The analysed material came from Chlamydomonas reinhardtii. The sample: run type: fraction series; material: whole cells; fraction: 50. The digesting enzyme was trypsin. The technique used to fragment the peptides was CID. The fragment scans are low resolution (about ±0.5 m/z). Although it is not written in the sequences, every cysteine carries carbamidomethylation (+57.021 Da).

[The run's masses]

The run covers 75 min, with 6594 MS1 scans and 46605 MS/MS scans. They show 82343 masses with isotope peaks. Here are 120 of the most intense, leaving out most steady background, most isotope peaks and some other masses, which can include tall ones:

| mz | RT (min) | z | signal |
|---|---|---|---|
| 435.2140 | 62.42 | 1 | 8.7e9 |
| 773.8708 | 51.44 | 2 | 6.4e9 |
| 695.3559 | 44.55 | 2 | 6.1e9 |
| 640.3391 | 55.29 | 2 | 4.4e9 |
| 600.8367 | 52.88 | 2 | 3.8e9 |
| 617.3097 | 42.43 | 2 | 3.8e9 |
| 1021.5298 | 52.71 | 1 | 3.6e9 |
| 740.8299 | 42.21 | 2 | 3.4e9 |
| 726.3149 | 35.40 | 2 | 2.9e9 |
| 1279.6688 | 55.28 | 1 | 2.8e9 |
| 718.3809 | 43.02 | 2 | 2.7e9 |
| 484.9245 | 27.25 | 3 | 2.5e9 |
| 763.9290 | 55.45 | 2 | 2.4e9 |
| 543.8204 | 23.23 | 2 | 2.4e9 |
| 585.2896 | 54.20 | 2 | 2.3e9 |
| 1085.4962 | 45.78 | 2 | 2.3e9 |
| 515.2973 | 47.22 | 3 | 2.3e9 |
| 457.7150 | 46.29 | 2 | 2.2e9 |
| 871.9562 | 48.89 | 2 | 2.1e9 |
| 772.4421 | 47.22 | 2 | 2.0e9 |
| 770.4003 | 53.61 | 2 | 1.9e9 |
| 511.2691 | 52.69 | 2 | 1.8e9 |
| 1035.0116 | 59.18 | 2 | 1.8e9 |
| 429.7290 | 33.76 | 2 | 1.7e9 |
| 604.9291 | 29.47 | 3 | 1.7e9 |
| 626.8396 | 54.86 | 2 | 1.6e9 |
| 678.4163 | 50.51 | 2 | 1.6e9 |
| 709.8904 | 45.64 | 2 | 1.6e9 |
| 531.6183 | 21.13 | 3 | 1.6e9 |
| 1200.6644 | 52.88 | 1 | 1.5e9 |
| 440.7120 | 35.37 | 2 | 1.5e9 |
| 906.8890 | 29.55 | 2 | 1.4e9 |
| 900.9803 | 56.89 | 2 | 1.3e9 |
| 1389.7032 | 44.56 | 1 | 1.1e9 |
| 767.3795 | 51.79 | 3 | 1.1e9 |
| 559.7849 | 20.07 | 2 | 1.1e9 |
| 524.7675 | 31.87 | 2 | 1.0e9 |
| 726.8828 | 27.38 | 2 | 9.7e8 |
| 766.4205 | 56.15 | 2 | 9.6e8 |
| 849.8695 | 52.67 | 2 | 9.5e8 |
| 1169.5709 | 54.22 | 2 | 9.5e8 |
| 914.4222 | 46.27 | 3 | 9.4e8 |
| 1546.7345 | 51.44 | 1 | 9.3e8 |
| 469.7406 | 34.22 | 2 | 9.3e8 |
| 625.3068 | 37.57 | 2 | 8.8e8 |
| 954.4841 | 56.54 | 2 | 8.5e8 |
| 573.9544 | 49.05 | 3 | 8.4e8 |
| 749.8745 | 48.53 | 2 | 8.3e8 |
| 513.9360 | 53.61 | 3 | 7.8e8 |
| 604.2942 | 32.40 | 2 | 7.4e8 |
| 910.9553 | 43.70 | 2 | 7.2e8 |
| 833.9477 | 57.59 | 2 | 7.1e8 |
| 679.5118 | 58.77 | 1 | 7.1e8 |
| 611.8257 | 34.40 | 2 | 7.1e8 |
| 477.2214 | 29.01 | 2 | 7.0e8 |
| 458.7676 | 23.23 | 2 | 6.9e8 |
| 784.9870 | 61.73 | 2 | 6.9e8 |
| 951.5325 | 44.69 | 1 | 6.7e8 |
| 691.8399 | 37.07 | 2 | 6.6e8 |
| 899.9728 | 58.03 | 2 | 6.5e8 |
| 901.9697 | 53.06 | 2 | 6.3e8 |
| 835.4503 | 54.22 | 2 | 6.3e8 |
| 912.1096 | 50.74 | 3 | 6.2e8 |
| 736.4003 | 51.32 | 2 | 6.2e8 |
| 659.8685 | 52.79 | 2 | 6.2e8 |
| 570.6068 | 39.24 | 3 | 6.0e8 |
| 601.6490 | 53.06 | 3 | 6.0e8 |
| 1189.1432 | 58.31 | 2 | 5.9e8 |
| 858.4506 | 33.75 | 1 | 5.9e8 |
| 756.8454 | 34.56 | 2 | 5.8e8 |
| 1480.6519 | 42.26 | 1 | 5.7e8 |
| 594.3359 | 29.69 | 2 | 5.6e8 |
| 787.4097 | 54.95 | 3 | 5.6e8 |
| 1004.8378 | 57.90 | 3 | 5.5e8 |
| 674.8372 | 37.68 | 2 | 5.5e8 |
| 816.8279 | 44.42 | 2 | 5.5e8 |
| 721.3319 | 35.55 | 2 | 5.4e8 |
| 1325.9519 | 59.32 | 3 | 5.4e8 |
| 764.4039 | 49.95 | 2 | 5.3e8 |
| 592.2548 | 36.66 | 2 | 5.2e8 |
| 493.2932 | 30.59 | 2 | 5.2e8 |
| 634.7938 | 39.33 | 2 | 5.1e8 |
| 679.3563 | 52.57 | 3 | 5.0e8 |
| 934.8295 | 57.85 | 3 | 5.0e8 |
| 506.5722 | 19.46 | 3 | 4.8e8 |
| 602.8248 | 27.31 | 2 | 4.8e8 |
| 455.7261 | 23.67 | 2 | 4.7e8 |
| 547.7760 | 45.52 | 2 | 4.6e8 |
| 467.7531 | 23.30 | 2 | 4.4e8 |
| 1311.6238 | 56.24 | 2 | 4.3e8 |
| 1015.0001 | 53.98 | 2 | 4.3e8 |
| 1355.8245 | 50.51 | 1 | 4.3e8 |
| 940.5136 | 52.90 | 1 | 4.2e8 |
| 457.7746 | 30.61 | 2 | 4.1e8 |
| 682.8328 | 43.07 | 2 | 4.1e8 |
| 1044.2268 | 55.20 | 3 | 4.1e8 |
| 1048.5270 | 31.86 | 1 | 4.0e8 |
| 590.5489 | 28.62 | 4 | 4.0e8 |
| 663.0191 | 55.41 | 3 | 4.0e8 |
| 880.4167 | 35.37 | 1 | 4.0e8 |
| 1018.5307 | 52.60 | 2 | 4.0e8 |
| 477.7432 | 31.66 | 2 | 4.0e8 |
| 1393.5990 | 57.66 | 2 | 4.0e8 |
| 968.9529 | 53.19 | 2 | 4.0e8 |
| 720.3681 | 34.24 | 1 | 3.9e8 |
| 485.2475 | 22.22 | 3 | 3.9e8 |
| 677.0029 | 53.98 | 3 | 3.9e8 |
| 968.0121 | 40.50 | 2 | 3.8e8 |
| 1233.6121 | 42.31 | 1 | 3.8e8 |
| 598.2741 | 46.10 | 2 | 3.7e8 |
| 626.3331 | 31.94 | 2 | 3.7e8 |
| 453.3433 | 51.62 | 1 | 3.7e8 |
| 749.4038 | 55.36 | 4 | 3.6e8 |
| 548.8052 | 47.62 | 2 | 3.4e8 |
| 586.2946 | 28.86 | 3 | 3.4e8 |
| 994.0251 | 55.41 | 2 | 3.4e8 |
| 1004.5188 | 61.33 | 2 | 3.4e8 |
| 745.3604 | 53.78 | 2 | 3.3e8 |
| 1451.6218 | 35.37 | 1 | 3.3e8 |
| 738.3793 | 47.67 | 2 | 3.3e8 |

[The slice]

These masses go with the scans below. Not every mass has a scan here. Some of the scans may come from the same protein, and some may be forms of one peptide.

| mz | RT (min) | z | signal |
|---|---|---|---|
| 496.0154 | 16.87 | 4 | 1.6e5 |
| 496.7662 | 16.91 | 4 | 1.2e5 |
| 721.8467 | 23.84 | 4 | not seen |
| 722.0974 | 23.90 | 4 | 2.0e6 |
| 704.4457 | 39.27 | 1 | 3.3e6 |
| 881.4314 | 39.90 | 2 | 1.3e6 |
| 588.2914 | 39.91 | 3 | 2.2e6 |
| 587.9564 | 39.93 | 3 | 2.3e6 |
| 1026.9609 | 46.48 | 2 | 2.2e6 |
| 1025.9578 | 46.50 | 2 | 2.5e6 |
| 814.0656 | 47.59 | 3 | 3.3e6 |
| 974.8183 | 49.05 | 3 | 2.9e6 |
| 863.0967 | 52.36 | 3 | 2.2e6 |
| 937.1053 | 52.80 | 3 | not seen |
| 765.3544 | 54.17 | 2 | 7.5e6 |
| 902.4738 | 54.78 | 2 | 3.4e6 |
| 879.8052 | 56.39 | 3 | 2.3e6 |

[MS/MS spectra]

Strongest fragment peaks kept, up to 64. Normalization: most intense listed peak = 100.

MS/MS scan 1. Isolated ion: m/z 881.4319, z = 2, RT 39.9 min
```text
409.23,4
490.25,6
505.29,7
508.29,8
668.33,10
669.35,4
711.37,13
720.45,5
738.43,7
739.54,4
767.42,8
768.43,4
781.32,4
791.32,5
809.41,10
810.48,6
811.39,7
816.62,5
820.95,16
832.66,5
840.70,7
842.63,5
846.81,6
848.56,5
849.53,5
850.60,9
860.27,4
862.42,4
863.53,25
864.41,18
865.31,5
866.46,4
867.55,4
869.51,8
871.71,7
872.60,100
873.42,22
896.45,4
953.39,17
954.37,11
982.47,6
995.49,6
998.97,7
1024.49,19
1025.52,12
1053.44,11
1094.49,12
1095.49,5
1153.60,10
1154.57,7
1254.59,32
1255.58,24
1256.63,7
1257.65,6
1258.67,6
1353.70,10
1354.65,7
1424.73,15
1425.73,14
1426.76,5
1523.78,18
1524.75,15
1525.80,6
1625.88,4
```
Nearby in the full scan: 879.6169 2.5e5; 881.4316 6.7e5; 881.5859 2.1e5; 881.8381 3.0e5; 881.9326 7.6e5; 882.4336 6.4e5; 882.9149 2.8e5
Best candidate: HTVAVTEAGEVYSWGR, 0.99
Source protein: UV-B photoreceptor (CHLRE_05g230600v5, A0A141CN32)
Matched peaks: 409.23 [b4], 490.25 [b5-H2O], 505.29 [y4], 508.29 [b5], 668.33 [y5], 669.35 [y5 isotope], 720.45 [b7-H2O], 738.43 [b7], 739.54 [b7 isotope], 767.42 [y6], 768.43 [y6 isotope], 809.41 [b8], 810.48 [b8 isotope], 848.56 [b9-H2O], 866.46 [b9], 872.60 [precursor-H2O 2+], 896.45 [y7], 953.39 [y8], 954.37 [y8 isotope], 995.49 [b10], 1024.49 [y9], 1025.52 [y9 isotope], 1094.49 [b11], 1095.49 [b11 isotope], 1153.60 [y10], 1154.57 [y10 isotope], 1254.59 [y11], 1255.58 [y11 isotope], 1257.65 [b12], 1258.67 [b12 isotope], 1353.70 [y12], 1354.65 [y12 isotope], 1424.73 [y13], 1425.73 [y13 isotope], 1523.78 [y14], 1524.75 [y14 isotope]

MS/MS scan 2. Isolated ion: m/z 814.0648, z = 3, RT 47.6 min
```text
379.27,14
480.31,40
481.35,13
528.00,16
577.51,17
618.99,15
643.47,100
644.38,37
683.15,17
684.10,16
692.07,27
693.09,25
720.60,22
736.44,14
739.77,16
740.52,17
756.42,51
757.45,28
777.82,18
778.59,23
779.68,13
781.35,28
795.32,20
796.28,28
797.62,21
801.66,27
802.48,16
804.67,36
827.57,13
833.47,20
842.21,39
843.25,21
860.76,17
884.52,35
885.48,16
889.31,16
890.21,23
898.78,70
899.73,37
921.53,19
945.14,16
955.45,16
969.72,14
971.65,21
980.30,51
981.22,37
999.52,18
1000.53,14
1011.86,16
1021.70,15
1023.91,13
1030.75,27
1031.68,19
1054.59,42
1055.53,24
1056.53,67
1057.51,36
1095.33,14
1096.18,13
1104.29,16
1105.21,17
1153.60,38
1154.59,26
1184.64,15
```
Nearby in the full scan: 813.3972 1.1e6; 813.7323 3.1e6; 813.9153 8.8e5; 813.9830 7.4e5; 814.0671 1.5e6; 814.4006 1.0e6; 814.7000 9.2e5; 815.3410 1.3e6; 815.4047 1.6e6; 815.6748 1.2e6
Best candidate: VACGDTHTLVVTQGDGALYTFGR as its M+2 isotope, 0.99
Source protein: UV-B photoreceptor (CHLRE_05g230600v5, A0A141CN32)
Matched peaks: 379.27 [y3], 480.31 [y4], 481.35 [y4 isotope], 528.00 [b10 2+], 577.51 [b11 2+], 618.99 [b12-H2O 2+], 643.47 [y12 2+ or y5], 692.07 [b13 2+], 720.60 [b14 2+], 756.42 [y6], 757.45 [y6 isotope], 777.82 [b15 2+], 827.57 [y7], 842.21 [b17 2+], 884.52 [y8], 885.48 [y8 isotope], 898.78 [b18 2+], 955.45 [b9], 980.30 [b19 2+], 999.52 [y9], 1000.53 [y9 isotope], 1021.70 [b20-H2O 2+], 1030.75 [b20 2+], 1054.59 [b10 or y20 2+], 1056.53 [y10], 1057.51 [y10 isotope], 1104.29 [b21 2+], 1153.60 [b11], 1154.59 [b11 isotope], 1184.64 [y11]

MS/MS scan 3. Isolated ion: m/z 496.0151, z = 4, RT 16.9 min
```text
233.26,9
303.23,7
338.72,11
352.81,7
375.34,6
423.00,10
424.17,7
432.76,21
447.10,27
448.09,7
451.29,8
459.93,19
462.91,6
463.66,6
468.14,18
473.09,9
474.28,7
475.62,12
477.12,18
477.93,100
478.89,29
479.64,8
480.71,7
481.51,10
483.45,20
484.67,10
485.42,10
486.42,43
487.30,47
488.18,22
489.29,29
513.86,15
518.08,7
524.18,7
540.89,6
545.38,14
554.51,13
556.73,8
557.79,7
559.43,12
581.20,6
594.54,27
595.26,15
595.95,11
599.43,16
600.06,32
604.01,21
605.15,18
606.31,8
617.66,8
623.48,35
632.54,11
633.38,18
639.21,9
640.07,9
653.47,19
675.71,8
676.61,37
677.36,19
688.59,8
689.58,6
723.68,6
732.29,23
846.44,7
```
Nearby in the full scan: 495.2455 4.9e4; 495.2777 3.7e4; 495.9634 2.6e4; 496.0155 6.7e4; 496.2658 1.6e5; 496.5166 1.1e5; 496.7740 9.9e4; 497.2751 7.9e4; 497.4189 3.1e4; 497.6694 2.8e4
Best candidate: LAERPHCAATVVASASGKR, 0.99
Source protein: Glutathione S-transferase (CHLRE_15g636800v5, A0A2K3CWI8)
Matched peaks: 338.72 [y7 2+], 352.81 [b6 2+], 432.76 [b7 2+], 447.10 [y4], 448.09 [y4 isotope], 468.14 [b8 2+], 518.08 [y5], 559.43 [y12 2+], 600.06 [y17 3+], 604.01 [b11 2+], 623.48 [y18 3+], 639.21 [y13 2+], 653.47 [b12 2+], 688.59 [b13 2+], 732.29 [b14 2+]

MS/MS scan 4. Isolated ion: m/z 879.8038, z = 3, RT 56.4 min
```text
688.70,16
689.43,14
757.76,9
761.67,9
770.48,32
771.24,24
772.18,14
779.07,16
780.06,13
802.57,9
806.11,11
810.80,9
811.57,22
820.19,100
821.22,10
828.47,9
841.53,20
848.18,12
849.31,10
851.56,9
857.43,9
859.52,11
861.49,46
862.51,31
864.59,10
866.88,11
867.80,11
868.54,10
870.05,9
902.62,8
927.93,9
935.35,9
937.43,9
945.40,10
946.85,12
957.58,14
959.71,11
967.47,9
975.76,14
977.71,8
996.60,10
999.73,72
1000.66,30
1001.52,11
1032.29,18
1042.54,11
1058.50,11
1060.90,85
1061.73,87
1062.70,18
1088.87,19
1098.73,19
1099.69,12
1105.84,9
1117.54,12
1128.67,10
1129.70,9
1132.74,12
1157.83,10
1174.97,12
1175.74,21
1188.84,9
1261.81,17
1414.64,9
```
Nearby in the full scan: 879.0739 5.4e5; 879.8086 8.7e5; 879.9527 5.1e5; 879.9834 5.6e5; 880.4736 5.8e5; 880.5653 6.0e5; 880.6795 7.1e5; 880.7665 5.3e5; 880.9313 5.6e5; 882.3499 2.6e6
Best candidate: GVNGQLGHGAEQDLYVPTLLLSLSR, 0.75
Source protein: UV-B photoreceptor (CHLRE_05g230600v5, A0A141CN32), if the peptide is right
Matched peaks: 770.48 [b15 2+], 820.19 [b16 2+], 868.54 [b17 2+], 902.62 [y8], 975.76 [b19 2+], 999.73 [y9], 1000.66 [y9 isotope], 1032.29 [b20 2+], 1088.87 [b21 2+], 1098.73 [y10], 1099.69 [y10 isotope], 1188.84 [b23 2+], 1261.81 [y11]

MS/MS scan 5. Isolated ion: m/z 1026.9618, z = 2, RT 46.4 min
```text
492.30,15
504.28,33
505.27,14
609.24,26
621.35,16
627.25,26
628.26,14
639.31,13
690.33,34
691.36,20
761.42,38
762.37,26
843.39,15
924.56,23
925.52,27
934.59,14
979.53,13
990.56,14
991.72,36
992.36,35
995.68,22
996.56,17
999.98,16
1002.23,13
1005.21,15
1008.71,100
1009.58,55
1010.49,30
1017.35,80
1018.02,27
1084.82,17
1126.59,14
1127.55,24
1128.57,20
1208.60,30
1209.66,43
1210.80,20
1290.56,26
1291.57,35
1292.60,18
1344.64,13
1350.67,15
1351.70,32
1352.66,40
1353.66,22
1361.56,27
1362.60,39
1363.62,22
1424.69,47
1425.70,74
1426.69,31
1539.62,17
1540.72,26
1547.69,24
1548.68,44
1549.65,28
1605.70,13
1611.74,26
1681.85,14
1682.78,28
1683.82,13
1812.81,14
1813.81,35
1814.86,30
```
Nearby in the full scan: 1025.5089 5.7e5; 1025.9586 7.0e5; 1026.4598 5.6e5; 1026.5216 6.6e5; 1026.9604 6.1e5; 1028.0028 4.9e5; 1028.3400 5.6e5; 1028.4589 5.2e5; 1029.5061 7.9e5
Best candidate: HTMAADSEGNLYAWGWNK as its M+2 isotope, 0.98
Source protein: UV-B photoreceptor (CHLRE_05g230600v5, A0A141CN32)
Matched peaks: 504.28 [y4], 505.27 [y4 isotope], 609.24 [b6-H2O], 627.25 [b6], 690.33 [y5], 761.42 [y6], 843.39 [b8], 924.56 [y7], 1017.35 [precursor-H2O 2+], 1127.55 [b11], 1128.57 [b11 isotope], 1208.60 [y10], 1290.56 [b12], 1344.64 [b13-NH3], 1361.56 [b13], 1424.69 [y12], 1539.62 [y13], 1547.69 [b14], 1681.85 [y15], 1812.81 [y16]

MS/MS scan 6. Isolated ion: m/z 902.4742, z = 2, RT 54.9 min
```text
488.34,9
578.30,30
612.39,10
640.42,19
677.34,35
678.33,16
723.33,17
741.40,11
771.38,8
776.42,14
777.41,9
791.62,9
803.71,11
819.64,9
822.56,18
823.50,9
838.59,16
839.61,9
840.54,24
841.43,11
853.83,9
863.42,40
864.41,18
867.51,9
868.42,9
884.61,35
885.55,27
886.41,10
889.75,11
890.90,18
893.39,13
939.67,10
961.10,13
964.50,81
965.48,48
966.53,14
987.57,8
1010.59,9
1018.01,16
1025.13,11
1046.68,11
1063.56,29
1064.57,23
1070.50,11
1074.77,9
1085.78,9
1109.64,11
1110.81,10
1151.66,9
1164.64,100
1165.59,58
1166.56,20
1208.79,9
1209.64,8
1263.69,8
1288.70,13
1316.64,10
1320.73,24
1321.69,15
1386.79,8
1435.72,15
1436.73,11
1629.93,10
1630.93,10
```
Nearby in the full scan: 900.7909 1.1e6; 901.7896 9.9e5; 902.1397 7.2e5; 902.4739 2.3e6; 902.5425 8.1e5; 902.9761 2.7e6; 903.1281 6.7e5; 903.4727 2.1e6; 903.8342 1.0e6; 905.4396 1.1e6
Best candidate: VVGLDGVTVTSVVCGWR, 0.99
Source protein: UV-B photoreceptor (CHLRE_05g230600v5, A0A141CN32)
Matched peaks: 578.30 [y4], 612.39 [a7], 640.42 [b7], 677.34 [y5], 678.33 [y5 isotope], 741.40 [b8], 776.42 [y6], 777.41 [y6 isotope], 803.71 [y15 2+], 822.56 [b9-H2O], 823.50 [b9-H2O isotope], 840.54 [b9], 841.43 [b9 isotope], 863.42 [y7], 864.41 [y7 isotope], 893.39 [precursor-H2O 2+], 964.50 [y8], 965.48 [y8 isotope], 1010.59 [b11-H2O], 1063.56 [y9], 1064.57 [y9 isotope], 1109.64 [b12-H2O], 1164.64 [y10], 1165.59 [y10 isotope], 1208.79 [b13-H2O], 1209.64 [b13-H2O isotope], 1263.69 [y11], 1320.73 [y12], 1321.69 [y12 isotope], 1386.79 [b14], 1435.72 [y13], 1436.73 [y13 isotope], 1629.93 [b16], 1630.93 [b16 isotope]

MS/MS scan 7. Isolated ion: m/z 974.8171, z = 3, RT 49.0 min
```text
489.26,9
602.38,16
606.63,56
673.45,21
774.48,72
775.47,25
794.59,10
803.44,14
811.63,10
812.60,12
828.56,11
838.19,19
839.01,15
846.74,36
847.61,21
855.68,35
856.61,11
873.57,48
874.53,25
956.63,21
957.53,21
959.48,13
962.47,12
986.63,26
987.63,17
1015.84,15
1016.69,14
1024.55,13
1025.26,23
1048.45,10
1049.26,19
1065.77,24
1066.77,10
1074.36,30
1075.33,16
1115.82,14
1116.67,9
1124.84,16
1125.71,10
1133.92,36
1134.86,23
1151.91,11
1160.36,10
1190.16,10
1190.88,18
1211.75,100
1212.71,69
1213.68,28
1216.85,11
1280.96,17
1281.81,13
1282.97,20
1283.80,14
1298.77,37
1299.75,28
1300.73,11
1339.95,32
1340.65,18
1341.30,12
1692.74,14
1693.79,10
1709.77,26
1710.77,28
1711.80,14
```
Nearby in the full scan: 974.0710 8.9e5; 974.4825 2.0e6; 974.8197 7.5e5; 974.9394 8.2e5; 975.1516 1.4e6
Best candidate: NQNGQLGLGHTNDCLSPQLVTALQGER as its M+2 isotope, 0.65; or NQN[Deamidated]GQLGLGHTNDCLSPQLVTALQGER as its M+1 isotope, 0.25
The 1 Da shift has two readings: isotope or deamidation.
Source protein: UV-B photoreceptor (CHLRE_05g230600v5, A0A141CN32)
Matched peaks, taking the likeliest candidate: 489.26 [y4], 602.38 [y5], 606.63 [y11 2+], 673.45 [y6], 774.48 [y7], 775.47 [y7 isotope], 846.74 [b16-H2O 2+], 855.68 [b16 2+ or y24 3+], 873.57 [y8], 874.53 [y8 isotope], 986.63 [y9], 987.63 [y9 isotope], 1024.55 [b19 2+], 1048.45 [y19 2+], 1074.36 [b20 2+], 1115.82 [b21-H2O 2+], 1124.84 [b21 2+ or y21-H2O 2+], 1133.92 [y21 2+], 1160.36 [b22 2+], 1190.16 [y22 2+], 1211.75 [y11], 1212.71 [y11 isotope], 1216.85 [b23 2+], 1280.96 [b24 2+], 1282.97 [y24 2+], 1298.77 [y12], 1299.75 [y12 isotope], 1339.95 [y25 2+], 1709.77 [b16], 1710.77 [b16 isotope]

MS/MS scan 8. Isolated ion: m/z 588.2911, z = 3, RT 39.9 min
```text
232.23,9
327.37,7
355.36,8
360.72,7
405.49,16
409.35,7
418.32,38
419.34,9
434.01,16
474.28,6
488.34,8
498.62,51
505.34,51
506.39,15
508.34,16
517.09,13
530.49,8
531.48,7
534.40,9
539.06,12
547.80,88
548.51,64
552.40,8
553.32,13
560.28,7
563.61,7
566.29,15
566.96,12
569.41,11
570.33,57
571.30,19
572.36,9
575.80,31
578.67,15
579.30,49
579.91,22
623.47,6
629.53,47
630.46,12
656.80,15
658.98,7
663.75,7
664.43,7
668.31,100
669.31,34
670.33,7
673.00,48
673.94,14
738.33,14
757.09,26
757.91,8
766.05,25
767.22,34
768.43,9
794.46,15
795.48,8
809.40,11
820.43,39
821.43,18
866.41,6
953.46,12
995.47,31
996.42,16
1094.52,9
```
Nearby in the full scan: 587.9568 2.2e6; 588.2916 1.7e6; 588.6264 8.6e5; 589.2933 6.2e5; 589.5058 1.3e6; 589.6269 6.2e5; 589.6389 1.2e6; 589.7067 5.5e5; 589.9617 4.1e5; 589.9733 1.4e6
Best candidate: HTVAVTEAGEVYSWGR as its M+1 isotope, 0.99
Source protein: UV-B photoreceptor (CHLRE_05g230600v5, A0A141CN32)
Matched peaks: 232.23 [y2], 405.49 [b8 2+], 409.35 [b4], 418.32 [y3], 419.34 [y3 isotope], 434.01 [b9 2+], 488.34 [y4-NH3], 498.62 [b10 2+], 505.34 [y4], 506.39 [y4 isotope], 508.34 [b5], 539.06 [b11-H2O 2+], 547.80 [b11 2+], 629.53 [b12 2+], 663.75 [b13-H2O 2+], 668.31 [y5], 669.31 [y5 isotope], 673.00 [b13 2+], 738.33 [b7], 757.09 [b14-H2O 2+], 766.05 [b14 2+], 767.22 [y6], 794.46 [b15 2+], 809.40 [b8], 866.41 [b9], 953.46 [y8], 995.47 [b10], 996.42 [b10 isotope], 1094.52 [b11]

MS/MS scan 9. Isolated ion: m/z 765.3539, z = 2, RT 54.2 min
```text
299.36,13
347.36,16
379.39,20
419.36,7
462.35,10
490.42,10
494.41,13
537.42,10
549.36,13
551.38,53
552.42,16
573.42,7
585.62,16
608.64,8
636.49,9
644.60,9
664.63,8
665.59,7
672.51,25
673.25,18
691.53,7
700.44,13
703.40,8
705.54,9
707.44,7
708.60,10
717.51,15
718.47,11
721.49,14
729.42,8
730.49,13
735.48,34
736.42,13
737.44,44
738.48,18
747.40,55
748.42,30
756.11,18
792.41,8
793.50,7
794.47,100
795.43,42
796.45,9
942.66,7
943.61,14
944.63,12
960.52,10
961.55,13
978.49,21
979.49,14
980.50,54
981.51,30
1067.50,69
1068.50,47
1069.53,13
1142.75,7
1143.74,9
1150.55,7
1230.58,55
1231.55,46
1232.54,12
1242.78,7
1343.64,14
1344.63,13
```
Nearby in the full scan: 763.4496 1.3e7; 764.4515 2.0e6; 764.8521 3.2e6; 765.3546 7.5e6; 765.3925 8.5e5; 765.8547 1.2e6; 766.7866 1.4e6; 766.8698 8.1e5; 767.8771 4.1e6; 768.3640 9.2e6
Best candidate: GQIYSWGWGDFGR as its M+1 isotope, 0.99
Source protein: UV-B photoreceptor (CHLRE_05g230600v5, A0A141CN32)
Matched peaks: 299.36 [b3], 379.39 [y3], 462.35 [b4], 494.41 [y4], 549.36 [b5], 551.38 [y5], 552.42 [y5 isotope], 672.51 [y11 2+], 707.44 [a6], 717.51 [b6-H2O], 735.48 [b6], 737.44 [y6], 738.48 [y6 isotope], 756.11 [precursor-H2O 2+], 792.41 [b7], 794.47 [y7], 795.43 [y7 isotope], 960.52 [b8-H2O], 961.55 [b8-NH3], 978.49 [b8], 979.49 [b8 isotope], 980.50 [y8], 981.51 [y8 isotope], 1067.50 [y9], 1068.50 [y9 isotope], 1150.55 [b10], 1230.58 [y10], 1231.55 [y10 isotope], 1343.64 [y11], 1344.63 [y11 isotope]

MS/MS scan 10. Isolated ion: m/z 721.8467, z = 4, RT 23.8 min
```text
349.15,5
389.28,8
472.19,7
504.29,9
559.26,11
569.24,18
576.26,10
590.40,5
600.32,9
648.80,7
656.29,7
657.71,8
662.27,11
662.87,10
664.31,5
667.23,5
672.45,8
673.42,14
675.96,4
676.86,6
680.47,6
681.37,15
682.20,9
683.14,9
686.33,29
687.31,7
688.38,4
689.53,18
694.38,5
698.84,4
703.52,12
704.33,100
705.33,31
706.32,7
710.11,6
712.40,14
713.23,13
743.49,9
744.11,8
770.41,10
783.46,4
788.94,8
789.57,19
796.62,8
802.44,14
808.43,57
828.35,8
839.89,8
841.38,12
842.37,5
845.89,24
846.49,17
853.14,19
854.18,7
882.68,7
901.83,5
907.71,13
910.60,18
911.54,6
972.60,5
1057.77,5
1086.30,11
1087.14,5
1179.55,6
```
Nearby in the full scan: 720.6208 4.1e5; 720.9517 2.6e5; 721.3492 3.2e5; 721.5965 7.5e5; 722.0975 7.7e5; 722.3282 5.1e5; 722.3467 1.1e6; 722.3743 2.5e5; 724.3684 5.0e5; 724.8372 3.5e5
Best candidate: YGQLGHGDHVDHTRPCLVAGLQHCR as its M+1 isotope, 0.99
Source protein: UV-B photoreceptor (CHLRE_05g230600v5, A0A141CN32)
Matched peaks: 349.15 [b3], 472.19 [y3], 569.24 [y14 3+], 590.40 [b11 2+], 600.32 [y4], 656.29 [b6], 686.33 [y17 3+], 743.49 [y19 3+], 770.41 [y6], 808.43 [y21 3+], 828.35 [b8], 841.38 [y7], 842.37 [y7 isotope], 845.89 [y22 3+], 853.14 [y14 2+], 910.60 [y15 2+], 972.60 [b17 2+], 1086.30 [y18 2+ or b20 2+], 1179.55 [b11]

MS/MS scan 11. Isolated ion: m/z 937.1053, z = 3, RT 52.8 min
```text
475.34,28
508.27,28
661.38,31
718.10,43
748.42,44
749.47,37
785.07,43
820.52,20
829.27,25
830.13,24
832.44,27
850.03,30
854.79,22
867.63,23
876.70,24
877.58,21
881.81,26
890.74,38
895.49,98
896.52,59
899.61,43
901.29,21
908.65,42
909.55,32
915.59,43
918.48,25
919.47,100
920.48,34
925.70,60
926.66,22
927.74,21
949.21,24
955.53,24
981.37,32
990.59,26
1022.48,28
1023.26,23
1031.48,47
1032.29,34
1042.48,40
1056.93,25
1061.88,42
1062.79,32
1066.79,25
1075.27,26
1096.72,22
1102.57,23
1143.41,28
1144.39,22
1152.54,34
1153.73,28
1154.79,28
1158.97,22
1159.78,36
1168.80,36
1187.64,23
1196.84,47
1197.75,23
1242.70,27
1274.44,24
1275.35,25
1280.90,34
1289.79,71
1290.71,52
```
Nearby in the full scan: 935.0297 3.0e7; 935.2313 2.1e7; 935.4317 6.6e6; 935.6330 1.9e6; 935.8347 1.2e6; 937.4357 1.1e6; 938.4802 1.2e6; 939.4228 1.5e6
Best candidate: VSSVACGSEHSLAATEAGTVFSWGWGR, 0.90
Source protein: UV-B photoreceptor (CHLRE_05g230600v5, A0A141CN32)
Matched peaks: 475.34 [y4], 661.38 [y5 or b7], 748.42 [y6 or b8], 820.52 [b17-H2O 2+], 895.49 [y7], 896.52 [y7 isotope], 908.65 [b19 2+], 949.21 [b20-H2O 2+], 1031.48 [y19 2+ or b21 2+], 1075.27 [y20 2+ or b22 2+], 1152.54 [y10], 1153.73 [y10 isotope], 1187.64 [b24-H2O 2+], 1196.84 [b24 2+], 1289.79 [b25 2+]

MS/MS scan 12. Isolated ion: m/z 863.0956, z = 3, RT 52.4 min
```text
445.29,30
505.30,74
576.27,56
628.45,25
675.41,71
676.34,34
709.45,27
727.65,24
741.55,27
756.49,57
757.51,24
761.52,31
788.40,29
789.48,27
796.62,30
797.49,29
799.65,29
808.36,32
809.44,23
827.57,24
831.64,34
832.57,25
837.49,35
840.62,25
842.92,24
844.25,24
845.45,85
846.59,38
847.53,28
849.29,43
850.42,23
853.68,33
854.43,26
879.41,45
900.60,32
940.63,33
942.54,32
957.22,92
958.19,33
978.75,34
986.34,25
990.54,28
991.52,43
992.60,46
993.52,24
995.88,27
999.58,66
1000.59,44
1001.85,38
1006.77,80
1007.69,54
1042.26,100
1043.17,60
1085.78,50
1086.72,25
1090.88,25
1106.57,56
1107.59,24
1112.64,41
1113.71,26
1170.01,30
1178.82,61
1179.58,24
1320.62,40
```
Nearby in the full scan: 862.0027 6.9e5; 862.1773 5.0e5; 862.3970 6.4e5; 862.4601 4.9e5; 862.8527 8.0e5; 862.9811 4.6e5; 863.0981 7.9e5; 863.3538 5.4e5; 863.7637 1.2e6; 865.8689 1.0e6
Best candidate: VLGVSCGSSHSIALLDCGVVASWGR, 0.99
Source protein: UV-B photoreceptor (CHLRE_05g230600v5, A0A141CN32)
Matched peaks: 505.30 [y4], 576.27 [y5], 628.45 [b13 2+], 675.41 [y6], 676.34 [y6 isotope], 741.55 [b15 2+], 879.41 [b17 2+], 957.22 [b19 2+], 986.34 [y19 2+], 991.52 [y9], 1006.77 [b20 2+], 1042.26 [b21 2+], 1085.78 [b22 2+], 1106.57 [y10], 1107.59 [y10 isotope], 1178.82 [b23 2+]

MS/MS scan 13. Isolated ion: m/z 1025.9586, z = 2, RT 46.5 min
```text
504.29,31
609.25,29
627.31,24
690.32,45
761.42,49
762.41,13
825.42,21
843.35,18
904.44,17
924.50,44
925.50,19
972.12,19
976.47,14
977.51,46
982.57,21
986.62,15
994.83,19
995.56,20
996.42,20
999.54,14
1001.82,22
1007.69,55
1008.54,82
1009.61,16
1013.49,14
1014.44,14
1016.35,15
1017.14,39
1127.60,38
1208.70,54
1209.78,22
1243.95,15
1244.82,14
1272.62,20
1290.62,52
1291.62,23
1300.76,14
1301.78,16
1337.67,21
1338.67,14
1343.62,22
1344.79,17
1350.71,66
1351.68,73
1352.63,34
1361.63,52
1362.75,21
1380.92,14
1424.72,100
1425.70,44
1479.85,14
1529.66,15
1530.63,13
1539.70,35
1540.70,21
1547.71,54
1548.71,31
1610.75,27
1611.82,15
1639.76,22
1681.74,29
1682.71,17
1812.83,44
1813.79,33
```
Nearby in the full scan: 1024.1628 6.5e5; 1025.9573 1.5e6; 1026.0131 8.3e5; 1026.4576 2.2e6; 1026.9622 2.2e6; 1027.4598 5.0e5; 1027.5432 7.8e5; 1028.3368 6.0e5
Best candidate: HTMAADSEGNLYAWGWNK, 0.99
Source protein: UV-B photoreceptor (CHLRE_05g230600v5, A0A141CN32)
Matched peaks: 504.29 [y4], 609.25 [b6-H2O], 627.31 [b6], 690.32 [y5], 761.42 [y6], 762.41 [y6 isotope], 825.42 [b8-H2O], 843.35 [b8], 924.50 [y7], 925.50 [y7 isotope], 1017.14 [precursor-H2O 2+], 1127.60 [b11], 1208.70 [y10], 1209.78 [y10 isotope], 1272.62 [b12-H2O], 1290.62 [b12], 1291.62 [b12 isotope], 1337.67 [y11], 1338.67 [y11 isotope], 1343.62 [b13-H2O], 1344.79 [b13-H2O isotope], 1361.63 [b13], 1362.75 [b13 isotope], 1424.72 [y12], 1425.70 [y12 isotope], 1529.66 [b14-H2O], 1530.63 [b14-H2O isotope], 1539.70 [y13], 1540.70 [y13 isotope], 1547.71 [b14], 1548.71 [b14 isotope], 1610.75 [y14], 1611.82 [y14 isotope], 1681.74 [y15], 1682.71 [y15 isotope], 1812.83 [y16], 1813.79 [y16 isotope]

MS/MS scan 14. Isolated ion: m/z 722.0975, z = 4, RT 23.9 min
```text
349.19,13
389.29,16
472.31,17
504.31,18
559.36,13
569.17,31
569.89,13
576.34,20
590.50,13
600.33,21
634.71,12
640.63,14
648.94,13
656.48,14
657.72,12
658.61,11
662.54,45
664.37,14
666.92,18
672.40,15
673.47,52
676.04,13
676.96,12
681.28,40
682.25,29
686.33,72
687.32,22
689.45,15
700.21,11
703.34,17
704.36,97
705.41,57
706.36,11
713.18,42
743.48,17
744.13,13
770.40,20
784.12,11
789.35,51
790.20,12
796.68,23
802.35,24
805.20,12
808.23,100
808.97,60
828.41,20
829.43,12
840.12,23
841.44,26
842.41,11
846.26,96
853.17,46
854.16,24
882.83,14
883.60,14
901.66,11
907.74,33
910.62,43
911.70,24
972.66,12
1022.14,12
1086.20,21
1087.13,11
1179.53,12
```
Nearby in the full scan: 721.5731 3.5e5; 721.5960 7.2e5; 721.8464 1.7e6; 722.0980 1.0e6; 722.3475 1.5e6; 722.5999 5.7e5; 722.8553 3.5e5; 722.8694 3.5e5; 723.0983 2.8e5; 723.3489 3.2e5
Best candidate: YGQLGHGDHVDHTRPCLVAGLQHCR as its M+2 isotope, 0.99
Source protein: UV-B photoreceptor (CHLRE_05g230600v5, A0A141CN32)
Matched peaks: 349.19 [b3], 472.31 [y3], 569.17 [y14 3+], 590.50 [b11 2+], 600.33 [y4], 686.33 [y17 3+], 713.18 [y5 or b7], 743.48 [y19 3+], 770.40 [y6], 789.35 [y20 3+], 808.23 [y21 3+], 828.41 [b8], 829.43 [b8 isotope], 841.44 [y7], 842.41 [y7 isotope], 853.17 [y14 2+], 907.74 [y24 3+], 910.62 [y15 2+], 972.66 [b17 2+], 1022.14 [b18 2+], 1086.20 [y18 2+ or b20 2+], 1179.53 [b11]

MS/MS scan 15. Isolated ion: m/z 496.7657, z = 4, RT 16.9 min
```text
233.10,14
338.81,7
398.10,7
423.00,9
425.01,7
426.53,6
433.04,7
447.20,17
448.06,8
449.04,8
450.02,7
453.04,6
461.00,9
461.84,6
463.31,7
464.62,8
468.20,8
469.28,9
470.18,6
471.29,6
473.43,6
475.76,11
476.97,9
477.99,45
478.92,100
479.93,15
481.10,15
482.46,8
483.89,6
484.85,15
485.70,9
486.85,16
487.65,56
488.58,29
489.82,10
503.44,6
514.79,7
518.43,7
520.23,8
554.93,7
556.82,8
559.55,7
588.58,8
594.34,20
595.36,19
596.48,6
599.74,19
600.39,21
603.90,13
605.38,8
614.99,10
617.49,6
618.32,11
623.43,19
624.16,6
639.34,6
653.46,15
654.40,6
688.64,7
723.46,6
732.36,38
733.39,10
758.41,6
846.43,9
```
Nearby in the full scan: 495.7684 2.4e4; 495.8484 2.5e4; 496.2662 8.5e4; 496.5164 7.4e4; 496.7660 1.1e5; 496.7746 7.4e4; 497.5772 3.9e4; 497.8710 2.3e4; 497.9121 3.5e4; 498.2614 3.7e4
Best candidate: LAERPHCAATVVASASGKR as its M+3 isotope, 0.99
Source protein: Glutathione S-transferase (CHLRE_15g636800v5, A0A2K3CWI8)
Matched peaks: 447.20 [y4], 518.43 [y5], 559.55 [y12 2+], 603.90 [b11 2+], 605.38 [y6], 623.43 [y18 3+], 639.34 [y13 2+], 653.46 [b12 2+], 732.36 [b14 2+], 758.41 [y8-NH3], 846.43 [b7-H2O]

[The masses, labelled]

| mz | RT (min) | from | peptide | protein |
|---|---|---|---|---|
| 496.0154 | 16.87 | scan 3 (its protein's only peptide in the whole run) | LAERPHCAATVVASASGKR | Glutathione S-transferase (A0A2K3CWI8) (rests on one peptide) |
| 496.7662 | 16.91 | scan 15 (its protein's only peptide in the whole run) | LAERPHCAATVVASASGKR as its M+3 isotope | Glutathione S-transferase (A0A2K3CWI8) (rests on one peptide) |
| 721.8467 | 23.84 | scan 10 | YGQLGHGDHVDHTRPCLVAGLQHCR as its M+1 isotope | UV-B photoreceptor (A0A141CN32) |
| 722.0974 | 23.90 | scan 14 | YGQLGHGDHVDHTRPCLVAGLQHCR as its M+2 isotope | UV-B photoreceptor (A0A141CN32) |
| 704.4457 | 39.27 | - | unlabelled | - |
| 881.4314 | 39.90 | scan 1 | HTVAVTEAGEVYSWGR | UV-B photoreceptor (A0A141CN32) |
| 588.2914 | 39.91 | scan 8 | HTVAVTEAGEVYSWGR as its M+1 isotope | UV-B photoreceptor (A0A141CN32) |
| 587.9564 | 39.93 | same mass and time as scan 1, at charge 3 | HTVAVTEAGEVYSWGR | UV-B photoreceptor (A0A141CN32) |
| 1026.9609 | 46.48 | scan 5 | HTMAADSEGNLYAWGWNK as its M+2 isotope | UV-B photoreceptor (A0A141CN32) |
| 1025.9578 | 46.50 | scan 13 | HTMAADSEGNLYAWGWNK | UV-B photoreceptor (A0A141CN32) |
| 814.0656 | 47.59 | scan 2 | VACGDTHTLVVTQGDGALYTFGR as its M+2 isotope | UV-B photoreceptor (A0A141CN32) |
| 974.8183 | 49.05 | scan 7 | NQNGQLGLGHTNDCLSPQLVTALQGER as its M+2 isotope (uncertain) | UV-B photoreceptor (A0A141CN32) |
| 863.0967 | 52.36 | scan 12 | VLGVSCGSSHSIALLDCGVVASWGR | UV-B photoreceptor (A0A141CN32) |
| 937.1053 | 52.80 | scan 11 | VSSVACGSEHSLAATEAGTVFSWGWGR | UV-B photoreceptor (A0A141CN32) |
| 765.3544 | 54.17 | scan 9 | GQIYSWGWGDFGR as its M+1 isotope | UV-B photoreceptor (A0A141CN32) |
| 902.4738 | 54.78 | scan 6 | VVGLDGVTVTSVVCGWR | UV-B photoreceptor (A0A141CN32) |
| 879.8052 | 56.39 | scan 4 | GVNGQLGHGAEQDLYVPTLLLSLSR (uncertain) | UV-B photoreceptor (A0A141CN32), if the peptide is right |

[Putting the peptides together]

- Scans 1, 2, 5, 6, 7, 8, 9, 10, 11, 12, 13 and 14: 9 peptides of UV-B photoreceptor (CHLRE_05g230600v5, A0A141CN32). These scans cover residues 12-36, 82-94, 120-196, 214-230, 249-273, 283-300 and 347-362 of its 465 residues. Scan 4 may belong here too.